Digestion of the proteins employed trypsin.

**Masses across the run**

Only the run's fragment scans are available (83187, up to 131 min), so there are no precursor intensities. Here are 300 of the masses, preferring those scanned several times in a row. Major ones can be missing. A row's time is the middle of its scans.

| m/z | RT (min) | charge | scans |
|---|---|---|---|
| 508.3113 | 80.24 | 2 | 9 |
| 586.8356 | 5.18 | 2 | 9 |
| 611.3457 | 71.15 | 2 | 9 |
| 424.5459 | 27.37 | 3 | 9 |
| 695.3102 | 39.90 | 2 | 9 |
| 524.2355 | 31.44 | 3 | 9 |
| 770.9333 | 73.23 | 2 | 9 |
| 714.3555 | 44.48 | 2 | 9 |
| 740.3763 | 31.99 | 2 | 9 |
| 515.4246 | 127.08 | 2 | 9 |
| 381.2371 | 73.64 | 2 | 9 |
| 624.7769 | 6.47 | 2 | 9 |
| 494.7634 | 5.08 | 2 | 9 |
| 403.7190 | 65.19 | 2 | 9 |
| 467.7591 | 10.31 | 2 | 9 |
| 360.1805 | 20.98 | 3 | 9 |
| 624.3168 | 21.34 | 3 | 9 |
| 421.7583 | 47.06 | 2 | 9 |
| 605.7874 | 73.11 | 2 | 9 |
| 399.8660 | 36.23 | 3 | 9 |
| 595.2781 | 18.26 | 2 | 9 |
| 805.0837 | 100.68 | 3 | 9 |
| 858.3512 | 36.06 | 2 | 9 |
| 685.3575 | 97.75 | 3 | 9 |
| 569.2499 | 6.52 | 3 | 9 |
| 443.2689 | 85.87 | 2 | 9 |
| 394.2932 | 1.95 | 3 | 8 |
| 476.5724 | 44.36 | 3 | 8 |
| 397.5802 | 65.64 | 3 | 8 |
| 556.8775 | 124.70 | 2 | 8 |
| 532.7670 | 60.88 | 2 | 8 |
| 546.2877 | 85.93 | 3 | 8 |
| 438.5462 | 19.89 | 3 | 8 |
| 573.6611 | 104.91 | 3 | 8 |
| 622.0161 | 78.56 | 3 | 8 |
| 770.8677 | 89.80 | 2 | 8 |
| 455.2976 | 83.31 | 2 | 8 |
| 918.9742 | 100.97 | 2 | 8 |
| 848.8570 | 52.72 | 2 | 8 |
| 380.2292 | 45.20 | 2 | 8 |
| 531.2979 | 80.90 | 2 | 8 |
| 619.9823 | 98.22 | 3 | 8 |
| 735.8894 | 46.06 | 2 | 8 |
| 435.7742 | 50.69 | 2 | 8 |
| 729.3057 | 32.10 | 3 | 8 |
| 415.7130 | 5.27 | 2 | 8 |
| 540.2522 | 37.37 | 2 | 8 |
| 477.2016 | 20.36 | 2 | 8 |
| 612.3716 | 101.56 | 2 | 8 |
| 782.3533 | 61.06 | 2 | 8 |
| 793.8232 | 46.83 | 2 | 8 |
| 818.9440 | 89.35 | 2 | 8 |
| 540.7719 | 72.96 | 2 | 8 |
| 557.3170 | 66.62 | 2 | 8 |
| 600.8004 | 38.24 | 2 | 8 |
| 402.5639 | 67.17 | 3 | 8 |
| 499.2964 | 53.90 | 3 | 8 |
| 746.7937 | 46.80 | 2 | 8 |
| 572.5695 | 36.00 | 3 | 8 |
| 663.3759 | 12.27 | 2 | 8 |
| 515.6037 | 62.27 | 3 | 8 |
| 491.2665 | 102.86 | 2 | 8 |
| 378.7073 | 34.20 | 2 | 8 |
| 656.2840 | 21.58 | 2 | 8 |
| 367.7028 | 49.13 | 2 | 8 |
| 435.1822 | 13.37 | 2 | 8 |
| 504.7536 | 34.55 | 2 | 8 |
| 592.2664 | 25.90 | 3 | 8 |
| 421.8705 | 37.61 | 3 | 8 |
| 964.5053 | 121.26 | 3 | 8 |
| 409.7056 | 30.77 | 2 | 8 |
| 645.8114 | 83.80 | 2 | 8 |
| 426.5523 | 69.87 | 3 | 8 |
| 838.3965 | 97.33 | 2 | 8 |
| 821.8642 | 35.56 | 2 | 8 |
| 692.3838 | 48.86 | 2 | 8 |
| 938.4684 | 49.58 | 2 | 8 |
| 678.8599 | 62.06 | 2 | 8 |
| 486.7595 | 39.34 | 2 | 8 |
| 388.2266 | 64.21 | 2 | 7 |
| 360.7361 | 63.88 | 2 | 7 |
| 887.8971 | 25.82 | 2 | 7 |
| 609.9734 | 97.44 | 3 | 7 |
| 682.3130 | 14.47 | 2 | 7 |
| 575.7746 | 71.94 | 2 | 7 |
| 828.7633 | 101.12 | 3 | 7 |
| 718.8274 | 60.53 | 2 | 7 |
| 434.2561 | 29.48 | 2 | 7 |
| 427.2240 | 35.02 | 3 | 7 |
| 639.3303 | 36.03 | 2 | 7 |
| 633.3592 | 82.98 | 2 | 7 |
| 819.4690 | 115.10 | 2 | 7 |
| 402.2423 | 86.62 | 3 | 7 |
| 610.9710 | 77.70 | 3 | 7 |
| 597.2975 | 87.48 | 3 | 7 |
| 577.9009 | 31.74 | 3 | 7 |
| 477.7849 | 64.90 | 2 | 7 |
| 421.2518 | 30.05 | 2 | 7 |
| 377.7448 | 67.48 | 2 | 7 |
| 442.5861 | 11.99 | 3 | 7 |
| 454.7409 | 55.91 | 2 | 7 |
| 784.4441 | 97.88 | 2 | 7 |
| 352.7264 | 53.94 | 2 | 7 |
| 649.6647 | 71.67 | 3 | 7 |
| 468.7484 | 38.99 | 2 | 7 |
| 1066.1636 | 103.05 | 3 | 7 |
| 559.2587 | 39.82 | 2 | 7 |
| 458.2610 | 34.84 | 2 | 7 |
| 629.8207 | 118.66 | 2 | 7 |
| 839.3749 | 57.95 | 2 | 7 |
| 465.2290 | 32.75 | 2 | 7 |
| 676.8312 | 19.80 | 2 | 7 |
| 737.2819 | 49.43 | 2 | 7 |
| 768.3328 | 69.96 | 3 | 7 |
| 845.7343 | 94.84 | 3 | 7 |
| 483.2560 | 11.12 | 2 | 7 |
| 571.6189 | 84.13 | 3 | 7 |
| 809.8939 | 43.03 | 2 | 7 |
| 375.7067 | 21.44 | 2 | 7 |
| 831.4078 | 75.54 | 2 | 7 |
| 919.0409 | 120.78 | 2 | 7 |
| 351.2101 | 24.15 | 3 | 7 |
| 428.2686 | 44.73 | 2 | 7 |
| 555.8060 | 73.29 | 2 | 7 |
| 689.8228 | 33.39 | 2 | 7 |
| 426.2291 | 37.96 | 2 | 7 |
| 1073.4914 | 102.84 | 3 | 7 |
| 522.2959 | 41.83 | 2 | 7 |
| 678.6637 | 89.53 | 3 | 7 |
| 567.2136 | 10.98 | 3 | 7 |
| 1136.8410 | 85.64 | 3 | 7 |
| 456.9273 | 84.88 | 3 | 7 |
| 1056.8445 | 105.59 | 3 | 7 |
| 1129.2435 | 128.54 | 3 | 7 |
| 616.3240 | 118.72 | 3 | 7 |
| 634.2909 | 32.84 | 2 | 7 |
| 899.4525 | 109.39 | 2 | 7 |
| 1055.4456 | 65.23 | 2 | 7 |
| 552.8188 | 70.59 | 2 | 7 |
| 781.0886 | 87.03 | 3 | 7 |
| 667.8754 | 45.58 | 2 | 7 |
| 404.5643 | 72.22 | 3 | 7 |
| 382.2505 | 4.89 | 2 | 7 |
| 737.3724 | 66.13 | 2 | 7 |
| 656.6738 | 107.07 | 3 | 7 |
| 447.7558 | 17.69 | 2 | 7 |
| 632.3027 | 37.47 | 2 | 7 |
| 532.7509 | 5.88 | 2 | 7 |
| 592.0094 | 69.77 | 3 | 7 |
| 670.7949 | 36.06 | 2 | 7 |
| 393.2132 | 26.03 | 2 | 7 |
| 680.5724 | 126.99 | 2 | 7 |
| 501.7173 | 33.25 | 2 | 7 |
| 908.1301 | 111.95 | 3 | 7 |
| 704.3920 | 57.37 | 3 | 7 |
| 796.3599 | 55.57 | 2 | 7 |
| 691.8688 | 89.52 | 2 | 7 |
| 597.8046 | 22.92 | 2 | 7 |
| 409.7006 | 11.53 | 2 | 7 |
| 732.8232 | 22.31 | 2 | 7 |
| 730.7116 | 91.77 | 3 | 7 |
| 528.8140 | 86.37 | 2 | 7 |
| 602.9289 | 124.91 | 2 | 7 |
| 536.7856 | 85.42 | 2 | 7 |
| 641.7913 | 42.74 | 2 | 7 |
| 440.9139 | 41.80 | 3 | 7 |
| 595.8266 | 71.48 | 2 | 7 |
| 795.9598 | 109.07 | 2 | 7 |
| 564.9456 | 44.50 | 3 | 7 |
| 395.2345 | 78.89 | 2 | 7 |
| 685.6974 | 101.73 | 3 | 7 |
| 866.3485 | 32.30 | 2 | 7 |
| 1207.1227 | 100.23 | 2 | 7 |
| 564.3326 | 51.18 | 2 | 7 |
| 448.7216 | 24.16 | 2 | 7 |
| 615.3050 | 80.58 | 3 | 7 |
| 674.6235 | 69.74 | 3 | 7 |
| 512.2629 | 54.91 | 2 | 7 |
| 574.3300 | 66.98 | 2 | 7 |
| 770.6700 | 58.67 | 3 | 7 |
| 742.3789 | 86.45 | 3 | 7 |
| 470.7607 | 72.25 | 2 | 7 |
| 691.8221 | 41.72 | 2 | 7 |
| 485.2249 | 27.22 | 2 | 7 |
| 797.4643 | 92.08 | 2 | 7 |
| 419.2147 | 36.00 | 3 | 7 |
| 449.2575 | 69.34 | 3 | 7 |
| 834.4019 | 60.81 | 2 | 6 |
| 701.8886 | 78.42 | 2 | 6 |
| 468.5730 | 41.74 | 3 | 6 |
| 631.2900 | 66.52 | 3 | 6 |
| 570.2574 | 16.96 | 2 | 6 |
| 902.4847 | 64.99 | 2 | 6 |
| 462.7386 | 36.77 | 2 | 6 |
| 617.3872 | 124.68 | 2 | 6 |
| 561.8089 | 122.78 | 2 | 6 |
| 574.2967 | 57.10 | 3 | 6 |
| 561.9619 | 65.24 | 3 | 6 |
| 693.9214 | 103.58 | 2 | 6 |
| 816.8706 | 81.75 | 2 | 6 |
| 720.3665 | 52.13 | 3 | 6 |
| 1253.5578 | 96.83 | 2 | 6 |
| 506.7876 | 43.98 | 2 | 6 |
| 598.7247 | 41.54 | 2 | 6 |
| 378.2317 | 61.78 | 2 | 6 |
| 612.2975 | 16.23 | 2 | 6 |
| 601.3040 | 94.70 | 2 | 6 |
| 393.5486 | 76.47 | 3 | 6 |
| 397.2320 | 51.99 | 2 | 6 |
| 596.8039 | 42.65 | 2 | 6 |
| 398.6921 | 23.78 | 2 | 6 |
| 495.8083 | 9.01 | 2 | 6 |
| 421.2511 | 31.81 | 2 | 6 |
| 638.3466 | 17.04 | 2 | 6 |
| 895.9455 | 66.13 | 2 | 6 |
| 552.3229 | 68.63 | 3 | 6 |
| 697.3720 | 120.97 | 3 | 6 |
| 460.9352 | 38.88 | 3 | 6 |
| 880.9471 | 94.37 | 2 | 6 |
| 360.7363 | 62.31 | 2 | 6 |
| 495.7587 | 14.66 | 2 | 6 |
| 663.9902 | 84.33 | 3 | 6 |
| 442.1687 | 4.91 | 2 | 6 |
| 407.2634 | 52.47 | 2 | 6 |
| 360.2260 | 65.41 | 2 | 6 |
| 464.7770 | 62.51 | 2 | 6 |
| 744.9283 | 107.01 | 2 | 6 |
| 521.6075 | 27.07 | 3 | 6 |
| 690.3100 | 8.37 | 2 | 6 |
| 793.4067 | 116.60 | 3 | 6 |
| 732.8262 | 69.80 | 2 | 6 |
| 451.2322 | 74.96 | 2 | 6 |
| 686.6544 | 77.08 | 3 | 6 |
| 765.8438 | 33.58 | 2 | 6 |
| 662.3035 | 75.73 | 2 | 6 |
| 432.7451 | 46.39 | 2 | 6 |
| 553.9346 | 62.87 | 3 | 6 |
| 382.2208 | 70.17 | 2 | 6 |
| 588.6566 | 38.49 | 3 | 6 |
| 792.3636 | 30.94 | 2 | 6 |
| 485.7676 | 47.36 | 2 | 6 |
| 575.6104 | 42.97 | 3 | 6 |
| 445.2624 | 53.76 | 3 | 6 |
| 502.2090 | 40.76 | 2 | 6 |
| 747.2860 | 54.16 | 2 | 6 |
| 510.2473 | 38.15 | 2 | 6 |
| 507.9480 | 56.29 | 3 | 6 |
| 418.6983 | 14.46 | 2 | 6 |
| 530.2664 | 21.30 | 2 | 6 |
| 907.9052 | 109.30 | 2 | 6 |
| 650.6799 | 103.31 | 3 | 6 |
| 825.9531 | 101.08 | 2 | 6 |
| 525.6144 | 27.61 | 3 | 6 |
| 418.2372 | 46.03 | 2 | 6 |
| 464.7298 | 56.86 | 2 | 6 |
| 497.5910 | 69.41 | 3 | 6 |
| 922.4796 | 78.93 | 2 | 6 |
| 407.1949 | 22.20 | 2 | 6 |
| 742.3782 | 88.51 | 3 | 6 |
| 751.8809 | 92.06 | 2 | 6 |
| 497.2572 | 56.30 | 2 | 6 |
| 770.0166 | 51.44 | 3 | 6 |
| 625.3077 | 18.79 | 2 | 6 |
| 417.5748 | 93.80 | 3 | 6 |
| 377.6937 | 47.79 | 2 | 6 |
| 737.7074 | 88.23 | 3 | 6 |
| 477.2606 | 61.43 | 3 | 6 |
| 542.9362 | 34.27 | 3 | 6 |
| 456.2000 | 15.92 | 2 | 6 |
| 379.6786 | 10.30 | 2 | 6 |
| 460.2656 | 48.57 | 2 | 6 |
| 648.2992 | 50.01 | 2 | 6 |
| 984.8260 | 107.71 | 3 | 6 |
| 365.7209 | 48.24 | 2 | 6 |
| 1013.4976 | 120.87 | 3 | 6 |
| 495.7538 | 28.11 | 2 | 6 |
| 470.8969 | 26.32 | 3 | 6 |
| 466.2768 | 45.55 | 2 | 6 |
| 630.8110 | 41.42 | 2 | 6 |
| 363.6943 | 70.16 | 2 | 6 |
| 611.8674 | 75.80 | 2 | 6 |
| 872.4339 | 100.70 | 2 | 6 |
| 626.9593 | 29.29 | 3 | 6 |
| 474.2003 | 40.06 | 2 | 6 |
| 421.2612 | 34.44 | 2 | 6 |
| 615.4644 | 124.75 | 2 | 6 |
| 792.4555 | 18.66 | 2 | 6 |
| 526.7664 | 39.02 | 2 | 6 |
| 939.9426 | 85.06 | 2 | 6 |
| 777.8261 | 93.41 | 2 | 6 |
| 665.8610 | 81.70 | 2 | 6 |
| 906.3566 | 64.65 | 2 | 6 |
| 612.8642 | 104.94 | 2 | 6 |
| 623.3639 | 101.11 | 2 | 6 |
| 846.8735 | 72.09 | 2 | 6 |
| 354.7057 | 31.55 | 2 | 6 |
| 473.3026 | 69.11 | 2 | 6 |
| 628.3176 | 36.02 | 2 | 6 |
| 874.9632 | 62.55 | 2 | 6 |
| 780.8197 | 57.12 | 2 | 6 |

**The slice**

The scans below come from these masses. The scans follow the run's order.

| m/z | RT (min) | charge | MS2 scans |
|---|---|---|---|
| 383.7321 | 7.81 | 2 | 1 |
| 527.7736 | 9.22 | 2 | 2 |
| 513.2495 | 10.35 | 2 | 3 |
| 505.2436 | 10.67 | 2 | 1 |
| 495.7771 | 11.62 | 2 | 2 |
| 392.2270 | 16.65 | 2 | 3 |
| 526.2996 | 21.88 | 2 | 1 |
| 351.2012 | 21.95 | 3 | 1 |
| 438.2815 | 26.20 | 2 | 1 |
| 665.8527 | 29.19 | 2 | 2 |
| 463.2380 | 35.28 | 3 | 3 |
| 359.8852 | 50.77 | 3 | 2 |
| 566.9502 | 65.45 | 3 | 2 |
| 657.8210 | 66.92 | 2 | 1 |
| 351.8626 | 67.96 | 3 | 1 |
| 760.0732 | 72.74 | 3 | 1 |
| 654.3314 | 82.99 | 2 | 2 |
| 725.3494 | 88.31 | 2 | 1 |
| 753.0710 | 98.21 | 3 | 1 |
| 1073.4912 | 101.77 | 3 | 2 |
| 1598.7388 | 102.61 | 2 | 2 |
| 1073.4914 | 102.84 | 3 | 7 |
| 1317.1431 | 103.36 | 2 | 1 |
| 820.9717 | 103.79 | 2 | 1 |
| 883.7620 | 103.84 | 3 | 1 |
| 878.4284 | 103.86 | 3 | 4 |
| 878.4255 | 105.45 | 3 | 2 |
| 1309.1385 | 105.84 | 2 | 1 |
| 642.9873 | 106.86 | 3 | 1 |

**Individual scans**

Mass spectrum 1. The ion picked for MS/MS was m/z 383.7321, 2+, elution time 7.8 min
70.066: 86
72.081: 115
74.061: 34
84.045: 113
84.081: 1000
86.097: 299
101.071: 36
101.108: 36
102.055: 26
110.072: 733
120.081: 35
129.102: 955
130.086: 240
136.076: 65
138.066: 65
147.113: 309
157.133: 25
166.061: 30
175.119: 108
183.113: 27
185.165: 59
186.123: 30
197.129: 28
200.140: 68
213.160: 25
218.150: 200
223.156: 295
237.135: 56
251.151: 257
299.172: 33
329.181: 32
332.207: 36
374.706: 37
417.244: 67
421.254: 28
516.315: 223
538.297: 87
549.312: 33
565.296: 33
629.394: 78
Assignment: HLVAQAK
Probability: 99%
Peak labels: immonium K-NH3 (84.081), y1-H2O (129.102), immonium H (110.072), y1 (147.113), immonium L/I (86.097), a2 (223.156), b2 (251.151), y1-NH3 (130.086), y5 (516.315), y2 (218.150), immonium V (72.081), immonium Q-NH3 (84.045), y6 (629.394), y2-H2O (200.140), y4 (417.244), internal-LV-CO (185.165), immonium K (101.108), b3-H2O (332.207), immonium Q (101.071), b5 (549.312), internal-VAQ (299.172), y3-NH3 (329.181), b4 (421.254), internal-LV (213.160)

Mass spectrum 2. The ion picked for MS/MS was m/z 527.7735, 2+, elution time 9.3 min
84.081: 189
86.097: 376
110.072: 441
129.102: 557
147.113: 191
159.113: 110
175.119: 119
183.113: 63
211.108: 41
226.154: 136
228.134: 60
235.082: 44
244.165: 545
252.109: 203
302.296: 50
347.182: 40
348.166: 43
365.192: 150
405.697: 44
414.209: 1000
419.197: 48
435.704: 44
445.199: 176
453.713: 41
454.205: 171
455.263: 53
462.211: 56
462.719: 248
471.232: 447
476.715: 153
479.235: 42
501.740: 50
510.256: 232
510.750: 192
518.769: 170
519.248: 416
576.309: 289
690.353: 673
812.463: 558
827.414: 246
Assignment: INHNLNSSR
Probability: 99%
Peak labels: y7^2 (414.209), y6 (690.353), y8^2 (471.232), immonium H (110.072), immonium L/I (86.097), y5 (576.309), y8-NH3^2 (462.719), y7 (827.414), internal-NH (252.109), prec-H2O^2 (518.769), b3 (365.192), y1 (175.119), b2 (228.134), b4-NH3 (462.211), y7-NH3^2 (405.697), b3-NH3 (348.166), b4 (479.235), b2-NH3 (211.108), b3-H2O (347.182)

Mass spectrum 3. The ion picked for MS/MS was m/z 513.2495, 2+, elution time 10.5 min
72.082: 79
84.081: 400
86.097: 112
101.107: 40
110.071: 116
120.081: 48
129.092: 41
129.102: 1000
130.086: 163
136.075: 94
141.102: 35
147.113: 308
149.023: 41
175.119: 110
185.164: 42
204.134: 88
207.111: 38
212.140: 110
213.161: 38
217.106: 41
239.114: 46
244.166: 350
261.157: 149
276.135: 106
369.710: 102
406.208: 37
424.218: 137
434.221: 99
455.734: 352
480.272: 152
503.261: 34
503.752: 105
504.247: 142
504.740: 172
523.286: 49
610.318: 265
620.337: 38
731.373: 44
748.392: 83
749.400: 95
Assignment: DGDKSVYGGK
Probability: 99%
Peak labels: y1-H2O (129.102), immonium K-NH3 (84.081), y9^2 (455.734), y1 (147.113), y6 (610.318), prec-NH3^2 (504.740), y1-NH3 (130.086), y3 (261.157), prec-H2O^2 (504.247), y4 (424.218), y7^2 (369.710), immonium Y (136.075), y2 (204.134), immonium V (72.082), y5 (523.286), immonium K (101.107), y4-H2O (406.208)

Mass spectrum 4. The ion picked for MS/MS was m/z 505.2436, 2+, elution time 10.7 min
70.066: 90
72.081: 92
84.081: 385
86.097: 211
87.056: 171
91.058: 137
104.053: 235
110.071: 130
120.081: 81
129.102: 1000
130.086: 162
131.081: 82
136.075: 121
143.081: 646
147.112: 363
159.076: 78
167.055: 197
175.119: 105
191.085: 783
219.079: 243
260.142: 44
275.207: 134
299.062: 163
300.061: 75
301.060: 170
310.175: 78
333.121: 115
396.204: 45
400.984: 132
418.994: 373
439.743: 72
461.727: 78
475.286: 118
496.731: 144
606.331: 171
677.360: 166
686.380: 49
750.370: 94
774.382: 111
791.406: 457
Assignment: SMNAMAEKK
Probability: 99%
Peak labels: y1-H2O (129.102), a2 (191.085), y7 (791.406), immonium K-NH3 (84.081), y1 (147.112), b2 (219.079), immonium M (104.053), immonium N (87.056), y5 (606.331), y6 (677.360), y1-NH3 (130.086), prec-NH3^2 (496.731), y2 (275.207), y4 (475.286), b3 (333.121), y7-NH3 (774.382), y8^2 (461.727), y7^2 (396.204)

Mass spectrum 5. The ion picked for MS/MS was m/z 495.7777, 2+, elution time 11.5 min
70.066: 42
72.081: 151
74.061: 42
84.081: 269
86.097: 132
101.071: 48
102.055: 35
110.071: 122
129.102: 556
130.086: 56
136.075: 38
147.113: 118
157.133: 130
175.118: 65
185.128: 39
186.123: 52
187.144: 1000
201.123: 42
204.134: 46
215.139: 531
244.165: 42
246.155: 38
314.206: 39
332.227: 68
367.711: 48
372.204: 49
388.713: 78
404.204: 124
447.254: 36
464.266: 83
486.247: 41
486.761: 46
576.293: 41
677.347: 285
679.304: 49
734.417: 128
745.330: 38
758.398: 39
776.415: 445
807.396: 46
Assignment: TLVTEDGKK
Probability: 98%
Peak labels: a2 (187.144), y1-H2O (129.102), b2 (215.139), y7 (776.415), y6 (677.347), immonium K-NH3 (84.081), immonium V (72.081), immonium L/I (86.097), y1 (147.113), y7^2 (388.713), y3 (332.227), y1-NH3 (130.086), internal-GK (186.123), internal-VT (201.123), a1 (74.061), y5 (576.293), b3 (314.206), y7-H2O (758.398), y4 (447.254), immonium E (102.055)

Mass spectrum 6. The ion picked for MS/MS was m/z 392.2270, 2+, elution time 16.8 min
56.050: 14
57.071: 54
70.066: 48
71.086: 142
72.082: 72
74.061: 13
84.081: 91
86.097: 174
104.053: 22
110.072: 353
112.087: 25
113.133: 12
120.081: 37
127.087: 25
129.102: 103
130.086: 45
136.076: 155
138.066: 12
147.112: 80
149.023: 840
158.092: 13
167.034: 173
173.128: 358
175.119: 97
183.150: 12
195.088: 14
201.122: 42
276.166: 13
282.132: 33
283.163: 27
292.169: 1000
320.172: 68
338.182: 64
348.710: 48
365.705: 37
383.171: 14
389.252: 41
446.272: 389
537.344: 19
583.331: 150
Assignment: SLHGLTR
Probability: 99%
Peak labels: y5^2 (292.169), y4 (446.272), a2 (173.128), immonium H (110.072), immonium L/I (86.097), y5 (583.331), y1 (175.119), b3-H2O (320.172), b3 (338.182), y6^2 (348.710), b2 (201.122), y3 (389.252), y5-H2O^2 (283.163), immonium R-NH3 (112.087), internal-HG (195.088), y2 (276.166), y1-NH3 (158.092), immonium T (74.061)

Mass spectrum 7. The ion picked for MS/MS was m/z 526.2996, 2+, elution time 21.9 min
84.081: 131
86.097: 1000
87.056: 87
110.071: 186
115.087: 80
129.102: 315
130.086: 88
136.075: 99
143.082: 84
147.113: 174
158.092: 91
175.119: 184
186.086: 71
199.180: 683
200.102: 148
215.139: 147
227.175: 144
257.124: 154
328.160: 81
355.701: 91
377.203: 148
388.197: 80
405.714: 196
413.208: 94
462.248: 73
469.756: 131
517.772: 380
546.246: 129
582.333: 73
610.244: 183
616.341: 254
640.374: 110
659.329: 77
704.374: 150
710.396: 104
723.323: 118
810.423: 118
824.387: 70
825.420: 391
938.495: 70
Assignment: IIDGAHAAGVK
Probability: 99%
Peak labels: immonium L/I (86.097), a2 (199.180), y9 (825.420), y1-H2O (129.102), immonium H (110.071), y1 (147.113), internal-AAG (200.102), b2 (227.175), immonium K-NH3 (84.081), y10^2 (469.756), y8 (710.396), y9^2 (413.208), y8^2 (355.701), y1-NH3 (130.086), internal-AA (143.082), internal-AA-CO (115.087), y6 (582.333), y10 (938.495)

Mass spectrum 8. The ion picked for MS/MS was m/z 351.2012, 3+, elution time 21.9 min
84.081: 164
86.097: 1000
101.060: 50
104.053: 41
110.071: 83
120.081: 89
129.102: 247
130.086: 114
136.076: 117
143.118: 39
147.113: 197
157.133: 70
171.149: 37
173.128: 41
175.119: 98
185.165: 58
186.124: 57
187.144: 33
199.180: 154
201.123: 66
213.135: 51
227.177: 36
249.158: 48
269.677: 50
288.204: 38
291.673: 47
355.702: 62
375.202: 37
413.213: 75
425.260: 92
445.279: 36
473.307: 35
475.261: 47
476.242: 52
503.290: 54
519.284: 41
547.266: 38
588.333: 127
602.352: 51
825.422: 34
Same neutral mass as scan 7, in a different charge state and at about the same time. The peaks in common include scan 7's b2, y1, y8^2, y9 and y9^2.
Assignment: IIDGAHAAGVK
Probability: 99%
Peak labels: immonium L/I (86.097), y1-H2O (129.102), y1 (147.113), immonium K-NH3 (84.081), a2 (199.180), y1-NH3 (130.086), immonium H (110.071), y9^2 (413.213), y8^2 (355.702), y6^2 (291.673), b8^2 (375.202), y5 (445.279), b2 (227.177), y9 (825.422)

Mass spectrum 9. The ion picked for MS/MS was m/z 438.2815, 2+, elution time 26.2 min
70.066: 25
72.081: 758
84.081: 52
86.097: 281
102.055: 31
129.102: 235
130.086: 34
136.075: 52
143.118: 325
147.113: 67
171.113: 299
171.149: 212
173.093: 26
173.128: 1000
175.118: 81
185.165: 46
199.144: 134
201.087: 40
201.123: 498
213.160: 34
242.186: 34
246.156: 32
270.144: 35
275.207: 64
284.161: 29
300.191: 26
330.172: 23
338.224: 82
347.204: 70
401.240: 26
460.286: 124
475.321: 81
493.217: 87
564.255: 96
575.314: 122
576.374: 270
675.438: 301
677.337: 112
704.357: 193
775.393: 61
Assignment: SLVTSLKK
Probability: 75%
Peak labels: a2 (173.128), immonium V (72.081), b2 (201.123), y6 (675.438), immonium L/I (86.097), y5 (576.374), y1-H2O (129.102), y6^2 (338.224), y4 (475.321), y1 (147.113), y2 (275.207), immonium K-NH3 (84.081), internal-LV-CO (185.165), y1-NH3 (130.086), internal-LV (213.160), internal-LK (242.186), b3 (300.191), b4 (401.240)

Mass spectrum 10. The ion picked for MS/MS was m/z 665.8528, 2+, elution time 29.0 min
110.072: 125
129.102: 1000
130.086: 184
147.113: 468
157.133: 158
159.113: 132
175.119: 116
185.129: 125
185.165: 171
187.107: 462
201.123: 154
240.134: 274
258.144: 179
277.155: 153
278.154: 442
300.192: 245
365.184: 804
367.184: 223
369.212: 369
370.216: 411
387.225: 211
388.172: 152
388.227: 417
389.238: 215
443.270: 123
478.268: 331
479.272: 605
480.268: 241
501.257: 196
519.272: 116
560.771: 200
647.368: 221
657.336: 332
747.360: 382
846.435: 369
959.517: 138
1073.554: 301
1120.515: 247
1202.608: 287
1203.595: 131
Assignment: KENLVNEEVTR
Probability: 99%
Peak labels: y6-H2O^2 (365.184), y6 (747.360), y7 (846.435), prec-NH3^2 (657.336), y9 (1073.554), y10 (1202.608), b2-H2O (240.134), y8^2 (480.268), b2 (258.144), y8 (959.517), b9-H2O^2 (519.272), y1 (175.119)

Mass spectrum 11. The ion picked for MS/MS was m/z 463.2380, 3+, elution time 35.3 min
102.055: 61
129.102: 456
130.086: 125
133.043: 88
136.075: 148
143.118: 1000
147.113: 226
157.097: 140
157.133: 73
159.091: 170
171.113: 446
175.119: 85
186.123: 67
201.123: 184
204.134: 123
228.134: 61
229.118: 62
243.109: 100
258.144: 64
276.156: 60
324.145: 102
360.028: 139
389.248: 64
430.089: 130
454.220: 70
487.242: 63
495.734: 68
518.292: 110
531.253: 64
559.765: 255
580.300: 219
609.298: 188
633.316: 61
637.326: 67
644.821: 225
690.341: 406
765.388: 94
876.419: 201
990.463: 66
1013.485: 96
Assignment: AVVGANWGDEGKGK
Probability: 99%
Peak labels: a2 (143.118), y1-H2O (129.102), b2 (171.113), y7 (690.341), y11^2 (559.765), y1 (147.113), y8 (876.419), y12^2 (609.298), immonium W (159.091), internal-VG (157.097), y1-NH3 (130.086), y2 (204.134), y5 (518.292), internal-GAN (243.109), y9^2 (495.734), y2-H2O (186.123), y9 (990.463), y4 (389.248), y10^2 (531.253), internal-VGA (228.134), y6 (633.316), immonium E (102.055)

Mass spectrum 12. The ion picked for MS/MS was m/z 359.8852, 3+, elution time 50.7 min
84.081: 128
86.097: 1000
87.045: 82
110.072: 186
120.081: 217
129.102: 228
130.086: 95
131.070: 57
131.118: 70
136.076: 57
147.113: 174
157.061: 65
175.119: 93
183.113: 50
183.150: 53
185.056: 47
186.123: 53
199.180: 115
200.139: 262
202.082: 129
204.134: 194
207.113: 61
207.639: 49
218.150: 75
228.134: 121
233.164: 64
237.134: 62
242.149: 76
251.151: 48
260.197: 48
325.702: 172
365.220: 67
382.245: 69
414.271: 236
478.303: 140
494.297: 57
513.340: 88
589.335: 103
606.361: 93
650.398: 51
Assignment: SNIIHVPIGK
Probability: 99%
Peak labels: immonium L/I (86.097), internal-NI-CO (200.139), y4 (414.271), y1-H2O (129.102), y2 (204.134), immonium H (110.072), y1 (147.113), y6^2 (325.702), b2 (202.082), immonium K-NH3 (84.081), internal-NI (228.134), y1-NH3 (130.086), y5 (513.340), y7^2 (382.245), internal-HV (237.134), y2-H2O (186.123), y6 (650.398), y4^2 (207.639), internal-IH (251.151), b2-NH3 (185.056)

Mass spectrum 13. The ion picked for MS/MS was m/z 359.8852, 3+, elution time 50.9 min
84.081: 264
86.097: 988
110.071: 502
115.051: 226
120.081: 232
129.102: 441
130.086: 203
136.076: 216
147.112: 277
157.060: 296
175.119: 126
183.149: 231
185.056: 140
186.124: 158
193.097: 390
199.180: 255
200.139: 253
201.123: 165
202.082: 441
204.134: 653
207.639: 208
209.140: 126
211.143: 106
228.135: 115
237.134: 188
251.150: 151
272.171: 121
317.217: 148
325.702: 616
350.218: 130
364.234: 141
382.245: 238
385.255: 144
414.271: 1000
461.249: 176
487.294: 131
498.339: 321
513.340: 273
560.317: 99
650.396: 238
Same precursor as scan 12 and at about the same time. Shared peaks include that scan's y1, y2, y4, y4^2, y5, y6, y6^2 and y7^2.
Assignment: SNIIHVPIGK
Probability: 99%
Peak labels: y4 (414.271), immonium L/I (86.097), y2 (204.134), y6^2 (325.702), immonium H (110.071), b2 (202.082), y1-H2O (129.102), y1 (147.112), y5 (513.340), immonium K-NH3 (84.081), internal-NI-CO (200.139), y6 (650.396), y7^2 (382.245), internal-PI-CO (183.149), y4^2 (207.639), y1-NH3 (130.086), internal-HV (237.134), y2-H2O (186.124), internal-IH (251.150), y3 (317.217), internal-IIH (364.234), b2-NH3 (185.056), y9-NH3^2 (487.294), internal-IHV (350.218), internal-HV-CO (209.140), internal-NI (228.135), internal-PI (211.143)

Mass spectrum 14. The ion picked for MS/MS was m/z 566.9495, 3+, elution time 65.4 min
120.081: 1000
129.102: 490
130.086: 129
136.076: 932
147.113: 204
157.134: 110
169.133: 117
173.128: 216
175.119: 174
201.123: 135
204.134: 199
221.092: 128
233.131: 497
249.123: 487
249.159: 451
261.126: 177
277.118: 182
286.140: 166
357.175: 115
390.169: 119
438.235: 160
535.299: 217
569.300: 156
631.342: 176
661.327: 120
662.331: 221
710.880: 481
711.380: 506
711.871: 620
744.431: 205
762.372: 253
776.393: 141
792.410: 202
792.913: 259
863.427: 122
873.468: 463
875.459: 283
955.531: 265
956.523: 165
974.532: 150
Assignment: FEGEVYVLTKDEGGR
Probability: 99%
Peak labels: immonium F (120.081), immonium Y (136.076), y13^2 (711.871), a2 (249.123), y8 (875.459), y7 (762.372), b2 (277.118), y1 (175.119), internal-GEV (286.140), y9-H2O (956.523), y8^2 (438.235), y10^2 (569.300), y9 (974.532), y14^2 (776.393), y6 (661.327)

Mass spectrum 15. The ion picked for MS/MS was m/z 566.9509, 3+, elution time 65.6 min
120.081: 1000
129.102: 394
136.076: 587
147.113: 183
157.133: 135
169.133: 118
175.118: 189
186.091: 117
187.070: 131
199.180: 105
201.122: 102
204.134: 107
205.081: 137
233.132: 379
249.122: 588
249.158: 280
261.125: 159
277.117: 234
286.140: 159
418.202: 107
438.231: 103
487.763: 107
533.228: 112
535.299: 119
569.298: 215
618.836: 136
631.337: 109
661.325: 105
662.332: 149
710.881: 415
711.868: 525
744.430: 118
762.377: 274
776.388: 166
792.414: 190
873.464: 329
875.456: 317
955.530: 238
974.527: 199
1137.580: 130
Same precursor as scan 14 and at about the same time. Shared peaks include that scan's y6, y7, y8, y8^2, y9, y10^2, y13^2 and y14^2.
Assignment: FEGEVYVLTKDEGGR
Probability: 99%
Peak labels: immonium F (120.081), a2 (249.122), immonium Y (136.076), y13^2 (711.868), y8 (875.456), y7 (762.377), b2 (277.117), y10^2 (569.298), y9 (974.527), y1 (175.118), y14^2 (776.388), internal-GEV (286.140), y11^2 (618.836), internal-EG (187.070), y10 (1137.580), y5 (533.228), y4 (418.202), y9^2 (487.763), y6 (661.325), y8^2 (438.231)

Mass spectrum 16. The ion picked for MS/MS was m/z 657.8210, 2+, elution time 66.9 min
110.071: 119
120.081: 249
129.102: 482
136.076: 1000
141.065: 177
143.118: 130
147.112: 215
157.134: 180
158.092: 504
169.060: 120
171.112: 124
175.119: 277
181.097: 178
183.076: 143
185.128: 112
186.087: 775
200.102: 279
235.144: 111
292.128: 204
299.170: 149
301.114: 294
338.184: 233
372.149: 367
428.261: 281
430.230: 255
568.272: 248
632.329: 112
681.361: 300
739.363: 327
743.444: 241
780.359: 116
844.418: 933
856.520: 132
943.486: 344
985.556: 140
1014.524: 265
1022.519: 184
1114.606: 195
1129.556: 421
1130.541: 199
Assignment: NADAVYLTEYR
Probability: 99%
Peak labels: immonium Y (136.076), y6 (844.418), b2 (186.087), a2 (158.092), y9 (1129.556), b4 (372.149), y7 (943.486), y5 (681.361), b3 (301.114), y1 (175.119), y8 (1014.524), y4 (568.272), y2 (338.184), internal-AV-CO (143.118), internal-AV (171.112), b2-NH3 (169.060)

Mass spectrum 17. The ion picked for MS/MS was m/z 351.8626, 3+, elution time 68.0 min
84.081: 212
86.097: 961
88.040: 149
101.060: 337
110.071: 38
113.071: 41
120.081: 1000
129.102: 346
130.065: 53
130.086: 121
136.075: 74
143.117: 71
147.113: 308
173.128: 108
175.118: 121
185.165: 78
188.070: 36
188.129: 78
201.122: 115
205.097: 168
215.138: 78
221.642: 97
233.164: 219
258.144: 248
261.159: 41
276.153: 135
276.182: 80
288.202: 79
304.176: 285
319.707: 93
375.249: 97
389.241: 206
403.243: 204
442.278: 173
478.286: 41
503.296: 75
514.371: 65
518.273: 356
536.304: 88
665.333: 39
Assignment: RFVDFLEK
Probability: 99%
Peak labels: immonium F (120.081), immonium L/I (86.097), b4 (518.273), y1-H2O (129.102), y1 (147.113), b2 (304.176), y2-H2O (258.144), internal-FL-CO (233.164), immonium K-NH3 (84.081), y3 (389.241), b3 (403.243), immonium D (88.040), y2 (276.153), y1-NH3 (130.086), a3 (375.249), y4 (536.304), a2 (276.182), internal-FL (261.159), b5 (665.333)

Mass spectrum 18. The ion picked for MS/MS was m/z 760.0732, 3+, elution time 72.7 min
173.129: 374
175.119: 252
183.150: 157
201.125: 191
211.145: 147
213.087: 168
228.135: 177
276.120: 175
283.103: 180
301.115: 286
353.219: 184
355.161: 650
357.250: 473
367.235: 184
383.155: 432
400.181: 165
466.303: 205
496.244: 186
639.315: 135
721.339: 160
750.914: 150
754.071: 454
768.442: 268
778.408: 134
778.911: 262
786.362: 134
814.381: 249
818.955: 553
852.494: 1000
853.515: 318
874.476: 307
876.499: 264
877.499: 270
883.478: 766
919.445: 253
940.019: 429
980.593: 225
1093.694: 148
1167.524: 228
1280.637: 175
Assignment: QGDVIETGAQADIKPGNNLPLK
Probability: 90%
Peak labels: y8 (852.494), y17^2 (883.478), y16^2 (818.955), y3 (357.250), prec-H2O^3 (754.071), b4-NH3 (383.155), y18^2 (940.019), y17-H2O^2 (874.476), b3 (301.115), b12-H2O (1167.524), y9 (980.593), b5-NH3 (496.244), b3-H2O (283.103), internal-NL (228.135), b4 (400.181), internal-LP-CO (183.150), internal-LP (211.145)

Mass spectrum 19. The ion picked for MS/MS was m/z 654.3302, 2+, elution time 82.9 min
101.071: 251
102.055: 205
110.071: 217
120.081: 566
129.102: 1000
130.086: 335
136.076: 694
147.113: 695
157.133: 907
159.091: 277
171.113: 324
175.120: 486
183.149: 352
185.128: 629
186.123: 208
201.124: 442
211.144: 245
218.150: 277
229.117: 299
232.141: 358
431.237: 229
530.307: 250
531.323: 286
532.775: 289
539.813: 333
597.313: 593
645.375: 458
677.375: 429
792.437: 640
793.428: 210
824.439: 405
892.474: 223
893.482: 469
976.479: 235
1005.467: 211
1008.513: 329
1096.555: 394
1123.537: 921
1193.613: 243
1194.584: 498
Assignment: IADDTFNSVLGR
Probability: 99%
Peak labels: y10 (1123.537), a2 (157.133), y7 (792.437), b2 (185.128), immonium F (120.081), y11 (1194.584), y1 (175.120), y8 (893.482), y6 (645.375), y2 (232.141), y9 (1008.513), y5 (531.323)

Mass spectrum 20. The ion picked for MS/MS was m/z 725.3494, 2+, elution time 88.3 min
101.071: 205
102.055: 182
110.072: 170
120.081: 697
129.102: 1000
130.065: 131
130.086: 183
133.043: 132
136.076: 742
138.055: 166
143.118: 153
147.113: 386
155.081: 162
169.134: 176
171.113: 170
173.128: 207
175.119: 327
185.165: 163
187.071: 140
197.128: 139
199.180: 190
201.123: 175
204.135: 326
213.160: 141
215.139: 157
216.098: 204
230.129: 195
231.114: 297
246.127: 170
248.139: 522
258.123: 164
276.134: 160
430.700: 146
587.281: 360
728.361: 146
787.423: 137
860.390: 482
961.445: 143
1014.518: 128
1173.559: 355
Assignment: QFPGYQYDFVGK at M+1
Probability: 70%
Peak labels: y1-H2O (129.102), immonium Y (136.076), immonium F (120.081), a2 (248.139), y1 (147.113), y10^2 (587.281), y10 (1173.559), y2 (204.135), a1 (101.071), y1-NH3 (130.086), b2-H2O (258.123), internal-PG (155.081), b2 (276.134), y6 (728.361)

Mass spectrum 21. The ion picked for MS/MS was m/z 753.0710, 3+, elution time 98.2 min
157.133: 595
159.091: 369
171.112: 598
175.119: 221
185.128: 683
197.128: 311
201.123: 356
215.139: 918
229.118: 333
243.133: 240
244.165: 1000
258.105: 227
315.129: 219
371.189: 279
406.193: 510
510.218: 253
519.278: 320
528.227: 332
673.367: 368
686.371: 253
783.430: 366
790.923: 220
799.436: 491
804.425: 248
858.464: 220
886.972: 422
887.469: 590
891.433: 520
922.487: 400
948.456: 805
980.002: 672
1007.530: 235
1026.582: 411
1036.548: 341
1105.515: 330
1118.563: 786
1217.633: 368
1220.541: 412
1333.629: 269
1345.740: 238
Assignment: ALIEAGADAVKVGIGPGSIC(+57.02)TTR at M+1
Probability: 90%
Peak labels: y9 (948.456), y11 (1118.563), b2 (185.128), y20^2 (980.002), a2 (157.133), y8 (891.433), y12 (1217.633), y13^2 (673.367), y21^2 (1036.548), y1 (175.119), internal-AGAD (315.129)

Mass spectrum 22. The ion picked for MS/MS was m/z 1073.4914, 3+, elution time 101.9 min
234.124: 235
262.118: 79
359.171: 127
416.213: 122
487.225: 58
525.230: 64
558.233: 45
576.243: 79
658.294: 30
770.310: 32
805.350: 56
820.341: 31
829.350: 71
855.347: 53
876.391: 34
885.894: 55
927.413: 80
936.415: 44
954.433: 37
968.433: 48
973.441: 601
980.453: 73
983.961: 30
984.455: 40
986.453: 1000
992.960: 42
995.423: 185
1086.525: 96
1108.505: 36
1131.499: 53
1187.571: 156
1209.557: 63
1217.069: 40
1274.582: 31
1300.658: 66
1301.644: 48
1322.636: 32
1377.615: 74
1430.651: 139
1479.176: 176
Assignment: NFPPSQDASGDLYTTSSQLTLPATQC(+57.02)PDGK with a sodium ion in place of a proton (+21.982 Da) (unlocalised)
Probability: 40%
Peak labels: y28^3 (986.453), y9 (973.441), a2 (234.124), y28^2 (1479.176), y11 (1187.571), y27^2 (1430.651), b3 (359.171), y4 (416.213), y10 (1086.525), y5 (576.243), b2 (262.118), y12 (1300.658), internal-PPSQD (525.230), y9^2 (487.225), y7 (805.350), y5-H2O (558.233), y23^2 (1217.069), y8 (876.391), y24^2 (1274.582)

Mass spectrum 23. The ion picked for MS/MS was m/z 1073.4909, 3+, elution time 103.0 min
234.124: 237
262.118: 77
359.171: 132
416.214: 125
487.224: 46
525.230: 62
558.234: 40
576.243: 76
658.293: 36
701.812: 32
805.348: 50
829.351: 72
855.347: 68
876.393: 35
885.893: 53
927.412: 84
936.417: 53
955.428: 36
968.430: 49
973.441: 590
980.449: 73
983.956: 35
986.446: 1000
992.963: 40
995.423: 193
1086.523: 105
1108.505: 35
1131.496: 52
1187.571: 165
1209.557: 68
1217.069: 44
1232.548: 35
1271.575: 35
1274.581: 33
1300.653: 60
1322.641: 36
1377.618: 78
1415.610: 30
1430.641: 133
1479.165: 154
Assignment: none found

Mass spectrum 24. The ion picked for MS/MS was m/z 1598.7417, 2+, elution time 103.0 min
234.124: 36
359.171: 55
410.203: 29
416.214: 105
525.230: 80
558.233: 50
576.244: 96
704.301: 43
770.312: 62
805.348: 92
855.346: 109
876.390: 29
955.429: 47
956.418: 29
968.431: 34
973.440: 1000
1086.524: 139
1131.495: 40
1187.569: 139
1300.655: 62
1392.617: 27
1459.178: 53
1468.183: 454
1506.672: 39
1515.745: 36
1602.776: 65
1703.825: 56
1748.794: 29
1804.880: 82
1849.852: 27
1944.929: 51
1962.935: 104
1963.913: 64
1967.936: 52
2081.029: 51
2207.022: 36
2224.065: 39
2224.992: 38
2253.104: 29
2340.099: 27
Assignment: NFPPSQDASGDLYTTSSQLTLPATQC(+57.02)PDGK
Probability: 99%
Peak labels: y9 (973.440), y28^2 (1468.183), y10 (1086.524), y11 (1187.569), y4 (416.214), y5 (576.244), y7 (805.348), y17 (1804.880), internal-PPSQD (525.230), y15 (1602.776), y12 (1300.655), y16 (1703.825), b3 (359.171), y28-H2O^2 (1459.178), y18 (1967.936), y19 (2081.029), y5-H2O (558.233), y9-H2O (955.429), y6 (704.301), b21-NH3 (2207.022), y14 (1515.745), a2 (234.124), y9-NH3 (956.418), internal-PPSQ (410.203), y8 (876.390), y22 (2340.099), b13 (1392.617)

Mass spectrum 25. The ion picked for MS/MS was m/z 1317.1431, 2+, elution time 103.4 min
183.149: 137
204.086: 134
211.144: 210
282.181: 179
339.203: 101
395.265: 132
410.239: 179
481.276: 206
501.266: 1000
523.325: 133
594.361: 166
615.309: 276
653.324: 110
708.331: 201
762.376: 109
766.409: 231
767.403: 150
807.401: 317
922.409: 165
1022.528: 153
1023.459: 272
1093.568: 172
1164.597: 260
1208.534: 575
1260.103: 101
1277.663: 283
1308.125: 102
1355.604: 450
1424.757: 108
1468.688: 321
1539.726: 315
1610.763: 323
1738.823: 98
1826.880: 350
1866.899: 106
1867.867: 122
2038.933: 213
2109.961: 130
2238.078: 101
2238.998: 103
Assignment: VVHGEDAVPYSW(+15.99)PWQVSLQYEK
Probability: 30%
Other contenders: VVHGEDAVP(+15.99)YSWPWQVSLQYEK, 5%
Peak labels, assuming the first: y14 (1826.880), b8 (807.401), y10 (1277.663), b7 (708.331), y6 (767.403), b16 (1866.899), prec-H2O^2 (1308.125)

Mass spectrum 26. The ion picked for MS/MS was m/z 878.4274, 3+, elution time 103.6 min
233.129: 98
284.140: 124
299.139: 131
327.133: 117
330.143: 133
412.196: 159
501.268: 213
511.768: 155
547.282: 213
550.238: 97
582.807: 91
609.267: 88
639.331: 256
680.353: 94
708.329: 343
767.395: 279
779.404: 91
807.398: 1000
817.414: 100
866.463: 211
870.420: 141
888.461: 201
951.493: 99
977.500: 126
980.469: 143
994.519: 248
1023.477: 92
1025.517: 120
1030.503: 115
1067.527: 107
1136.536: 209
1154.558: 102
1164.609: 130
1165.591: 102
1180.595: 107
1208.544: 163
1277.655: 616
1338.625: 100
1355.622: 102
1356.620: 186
Assignment: VVHGEDAVPYSW(+15.99)PWQVSLQYEK
Probability: 90%
Peak labels: b8 (807.398), y10 (1277.655), b7 (708.329), y6 (767.395), y10^2 (639.331), y8 (994.519), y7 (866.463), b11-H2O (1136.536), b12 (1356.620), internal-PWQ (412.196), y8-NH3 (977.500), y4^2 (284.140), b10 (1067.527), y9 (1180.595), b11 (1154.558), b12-H2O (1338.625), y5 (680.353), a8 (779.404)

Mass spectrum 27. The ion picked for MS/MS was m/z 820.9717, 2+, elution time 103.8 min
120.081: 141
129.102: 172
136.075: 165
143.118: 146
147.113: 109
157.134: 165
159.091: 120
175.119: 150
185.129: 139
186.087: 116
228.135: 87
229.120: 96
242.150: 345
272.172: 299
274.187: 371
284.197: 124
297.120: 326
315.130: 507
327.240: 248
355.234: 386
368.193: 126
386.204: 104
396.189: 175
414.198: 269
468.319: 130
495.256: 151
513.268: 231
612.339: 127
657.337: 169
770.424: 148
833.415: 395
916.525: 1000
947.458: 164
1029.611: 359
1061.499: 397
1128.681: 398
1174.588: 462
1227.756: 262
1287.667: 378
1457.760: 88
Assignment: unassigned

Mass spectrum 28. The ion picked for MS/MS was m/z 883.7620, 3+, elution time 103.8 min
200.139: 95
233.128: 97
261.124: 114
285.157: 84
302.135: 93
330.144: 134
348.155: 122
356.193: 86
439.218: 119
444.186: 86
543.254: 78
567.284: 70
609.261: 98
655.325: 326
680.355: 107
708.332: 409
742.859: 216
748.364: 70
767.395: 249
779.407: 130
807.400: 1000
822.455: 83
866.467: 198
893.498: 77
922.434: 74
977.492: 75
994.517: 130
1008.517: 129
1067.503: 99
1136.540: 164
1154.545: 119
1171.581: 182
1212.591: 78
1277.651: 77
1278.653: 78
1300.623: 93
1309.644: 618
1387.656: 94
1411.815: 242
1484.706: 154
Relative to scan 26, this peptide measures about 16.00 Da heavier. Shared peaks include scan 26's b7, b8, b11, y5, y6, y7 and y8.
Assignment: VVHGEDAVPYSWPW(+31.99)QVSLQYEK
Probability: 90%
Peak labels: b8 (807.400), y10 (1309.644), b7 (708.332), y10^2 (655.325), y6 (767.395), y7 (866.467), b11-H2O (1136.540), internal-PYS-H2O (330.144), y8 (994.517), a8 (779.407), internal-PYS (348.155), y3 (439.218), b11 (1154.545), internal-PY (261.124), y5 (680.355), internal-PY-CO (233.128), internal-PW(+31.99)Q (444.186), internal-PW(+31.99)QV (543.254), y9 (1212.591), y8-NH3 (977.492), y4 (567.284), y11^2 (748.364)

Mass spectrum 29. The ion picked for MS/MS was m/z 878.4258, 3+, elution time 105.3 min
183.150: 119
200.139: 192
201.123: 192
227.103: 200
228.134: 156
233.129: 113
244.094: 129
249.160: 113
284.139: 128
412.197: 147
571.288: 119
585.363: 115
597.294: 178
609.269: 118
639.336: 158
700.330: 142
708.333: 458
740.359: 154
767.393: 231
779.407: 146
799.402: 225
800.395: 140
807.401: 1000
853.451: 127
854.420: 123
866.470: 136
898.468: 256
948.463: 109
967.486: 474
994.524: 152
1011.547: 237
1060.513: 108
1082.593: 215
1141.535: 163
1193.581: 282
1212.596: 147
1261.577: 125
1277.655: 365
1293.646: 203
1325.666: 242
Assignment: VVHGEDAVPYSW(+15.99)PWQVSLQYEK
Probability: 35%
Peak labels: b8 (807.401), b7 (708.333), y10 (1277.655), y6 (767.393), y10^2 (639.336), y11^2 (740.359), y8 (994.524), internal-PWQ (412.197), a8 (779.407), y7 (866.470), y4^2 (284.139)

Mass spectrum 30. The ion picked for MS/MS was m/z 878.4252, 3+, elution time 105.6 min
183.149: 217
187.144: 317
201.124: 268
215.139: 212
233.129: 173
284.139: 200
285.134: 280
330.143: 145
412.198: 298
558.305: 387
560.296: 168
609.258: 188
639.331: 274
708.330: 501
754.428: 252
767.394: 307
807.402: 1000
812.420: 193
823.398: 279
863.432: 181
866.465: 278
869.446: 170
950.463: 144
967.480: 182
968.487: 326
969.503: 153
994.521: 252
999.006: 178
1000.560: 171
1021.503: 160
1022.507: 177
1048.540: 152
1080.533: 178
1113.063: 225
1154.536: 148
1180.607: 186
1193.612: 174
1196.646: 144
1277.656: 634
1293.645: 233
Assignment: VVHGEDAVPYSW(+15.99)PWQVSLQYEK
Probability: 40%
Peak labels: b8 (807.402), y10 (1277.656), b7 (708.330), y6 (767.394), internal-PWQ (412.198), y7 (866.465), y10^2 (639.331), y8 (994.521), y4^2 (284.139), y9 (1180.607), y16^2 (999.006), b11 (1154.536)

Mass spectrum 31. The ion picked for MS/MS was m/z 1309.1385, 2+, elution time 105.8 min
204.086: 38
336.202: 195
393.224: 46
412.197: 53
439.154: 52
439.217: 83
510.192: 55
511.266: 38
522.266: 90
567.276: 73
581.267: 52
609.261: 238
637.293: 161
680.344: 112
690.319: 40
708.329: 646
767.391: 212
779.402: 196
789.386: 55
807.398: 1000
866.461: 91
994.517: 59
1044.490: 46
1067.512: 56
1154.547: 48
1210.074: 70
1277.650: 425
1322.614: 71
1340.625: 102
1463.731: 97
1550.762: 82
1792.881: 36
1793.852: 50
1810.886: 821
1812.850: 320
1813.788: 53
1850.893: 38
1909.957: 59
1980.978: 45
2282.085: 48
Compared with scan 26, the neutral mass is about 16.00 Da lighter. The peaks in common include scan 26's b7, b8, b10, b11, y6, y7, y8 and y10. Moved by the same mass: scan 26's b12 to 1340.625.
Assignment: VVHGEDAVPYSWPWQVSLQYEK
Probability: 99%
Peak labels: b8 (807.398), y14 (1810.886), b7 (708.329), y10 (1277.650), y6 (767.391), a8 (779.402), b3 (336.202), b6 (637.293), b12 (1340.625), y11 (1463.731), y7 (866.461), b5 (522.266), y3 (439.217), y12 (1550.762), y4 (567.276), b12-H2O (1322.614), y20^2 (1210.074), y8 (994.517), y15 (1909.957), b10 (1067.512), b8-H2O (789.386), internal-PWQ (412.197), internal-HGED (439.154), y14-NH3 (1793.852), y19 (2282.085), b11 (1154.547), b4 (393.224), y16 (1980.978), b7-H2O (690.319), internal-PWQV (511.266), b16 (1850.893), y14-H2O (1792.881)

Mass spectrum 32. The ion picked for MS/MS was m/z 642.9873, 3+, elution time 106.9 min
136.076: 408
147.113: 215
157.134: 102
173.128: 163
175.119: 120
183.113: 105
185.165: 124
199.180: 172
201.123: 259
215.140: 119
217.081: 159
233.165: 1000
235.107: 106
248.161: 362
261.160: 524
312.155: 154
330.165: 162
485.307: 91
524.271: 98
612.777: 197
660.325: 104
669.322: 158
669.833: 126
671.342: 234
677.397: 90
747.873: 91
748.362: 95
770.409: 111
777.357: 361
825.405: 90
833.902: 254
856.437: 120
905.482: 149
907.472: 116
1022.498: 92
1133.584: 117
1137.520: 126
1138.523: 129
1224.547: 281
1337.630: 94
Assignment: FLLSELSDDHVFFETK
Probability: 99%
Peak labels: a2 (233.165), b2 (261.160), y2 (248.161), y13^2 (777.357), y10 (1224.547), internal-LS (201.123), y14^2 (833.902), y5 (671.342), y1 (147.113), y10^2 (612.777), internal-LS-CO (173.128), internal-LSE (330.165), internal-SE (217.081), y11^2 (669.322), internal-LSE-H2O (312.155), y9 M+1 (1138.523), y9 (1137.520), y7 (907.472), y6 (770.409), internal-LS-H2O (183.113), y4 (524.271), y11 (1337.630), y8 (1022.498)

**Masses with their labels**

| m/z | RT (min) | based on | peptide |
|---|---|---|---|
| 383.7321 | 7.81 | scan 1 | HLVAQAK |
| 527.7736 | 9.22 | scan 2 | INHNLNSSR |
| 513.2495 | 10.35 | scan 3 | DGDKSVYGGK |
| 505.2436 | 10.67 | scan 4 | SMNAMAEKK |
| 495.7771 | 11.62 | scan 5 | TLVTEDGKK |
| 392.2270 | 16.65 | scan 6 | SLHGLTR |
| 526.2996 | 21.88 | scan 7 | IIDGAHAAGVK |
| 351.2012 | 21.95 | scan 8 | IIDGAHAAGVK |
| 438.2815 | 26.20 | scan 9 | SLVTSLKK (uncertain) |
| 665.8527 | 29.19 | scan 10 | KENLVNEEVTR |
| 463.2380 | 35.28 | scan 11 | AVVGANWGDEGKGK |
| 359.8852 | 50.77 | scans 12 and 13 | SNIIHVPIGK |
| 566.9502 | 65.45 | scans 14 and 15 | FEGEVYVLTKDEGGR |
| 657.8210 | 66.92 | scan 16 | NADAVYLTEYR |
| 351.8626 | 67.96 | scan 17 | RFVDFLEK |
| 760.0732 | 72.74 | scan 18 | QGDVIETGAQADIKPGNNLPLK |
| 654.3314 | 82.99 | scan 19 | IADDTFNSVLGR |
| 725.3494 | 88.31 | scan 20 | QFPGYQYDFVGK at M+1 (uncertain) |
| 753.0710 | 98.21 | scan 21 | ALIEAGADAVKVGIGPGSIC(+57.02)TTR at M+1 |
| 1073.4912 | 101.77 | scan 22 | NFPPSQDASGDLYTTSSQLTLPATQC(+57.02)PDGK and a sodium ion in place of a proton (+21.982 Da), position not fixed by the fragments (only a guess) |
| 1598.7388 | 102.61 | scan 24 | NFPPSQDASGDLYTTSSQLTLPATQC(+57.02)PDGK |
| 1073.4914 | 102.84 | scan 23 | not assigned |
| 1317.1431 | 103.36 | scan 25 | VVHGEDAVPYSW(+15.99)PWQVSLQYEK (only a guess) |
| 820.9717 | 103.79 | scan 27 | not assigned |
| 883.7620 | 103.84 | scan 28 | VVHGEDAVPYSWPW(+31.99)QVSLQYEK |
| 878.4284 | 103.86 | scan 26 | VVHGEDAVPYSW(+15.99)PWQVSLQYEK |
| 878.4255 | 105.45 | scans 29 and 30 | VVHGEDAVPYSW(+15.99)PWQVSLQYEK (only a guess) |
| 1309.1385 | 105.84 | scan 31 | VVHGEDAVPYSWPWQVSLQYEK |
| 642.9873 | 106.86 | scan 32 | FLLSELSDDHVFFETK |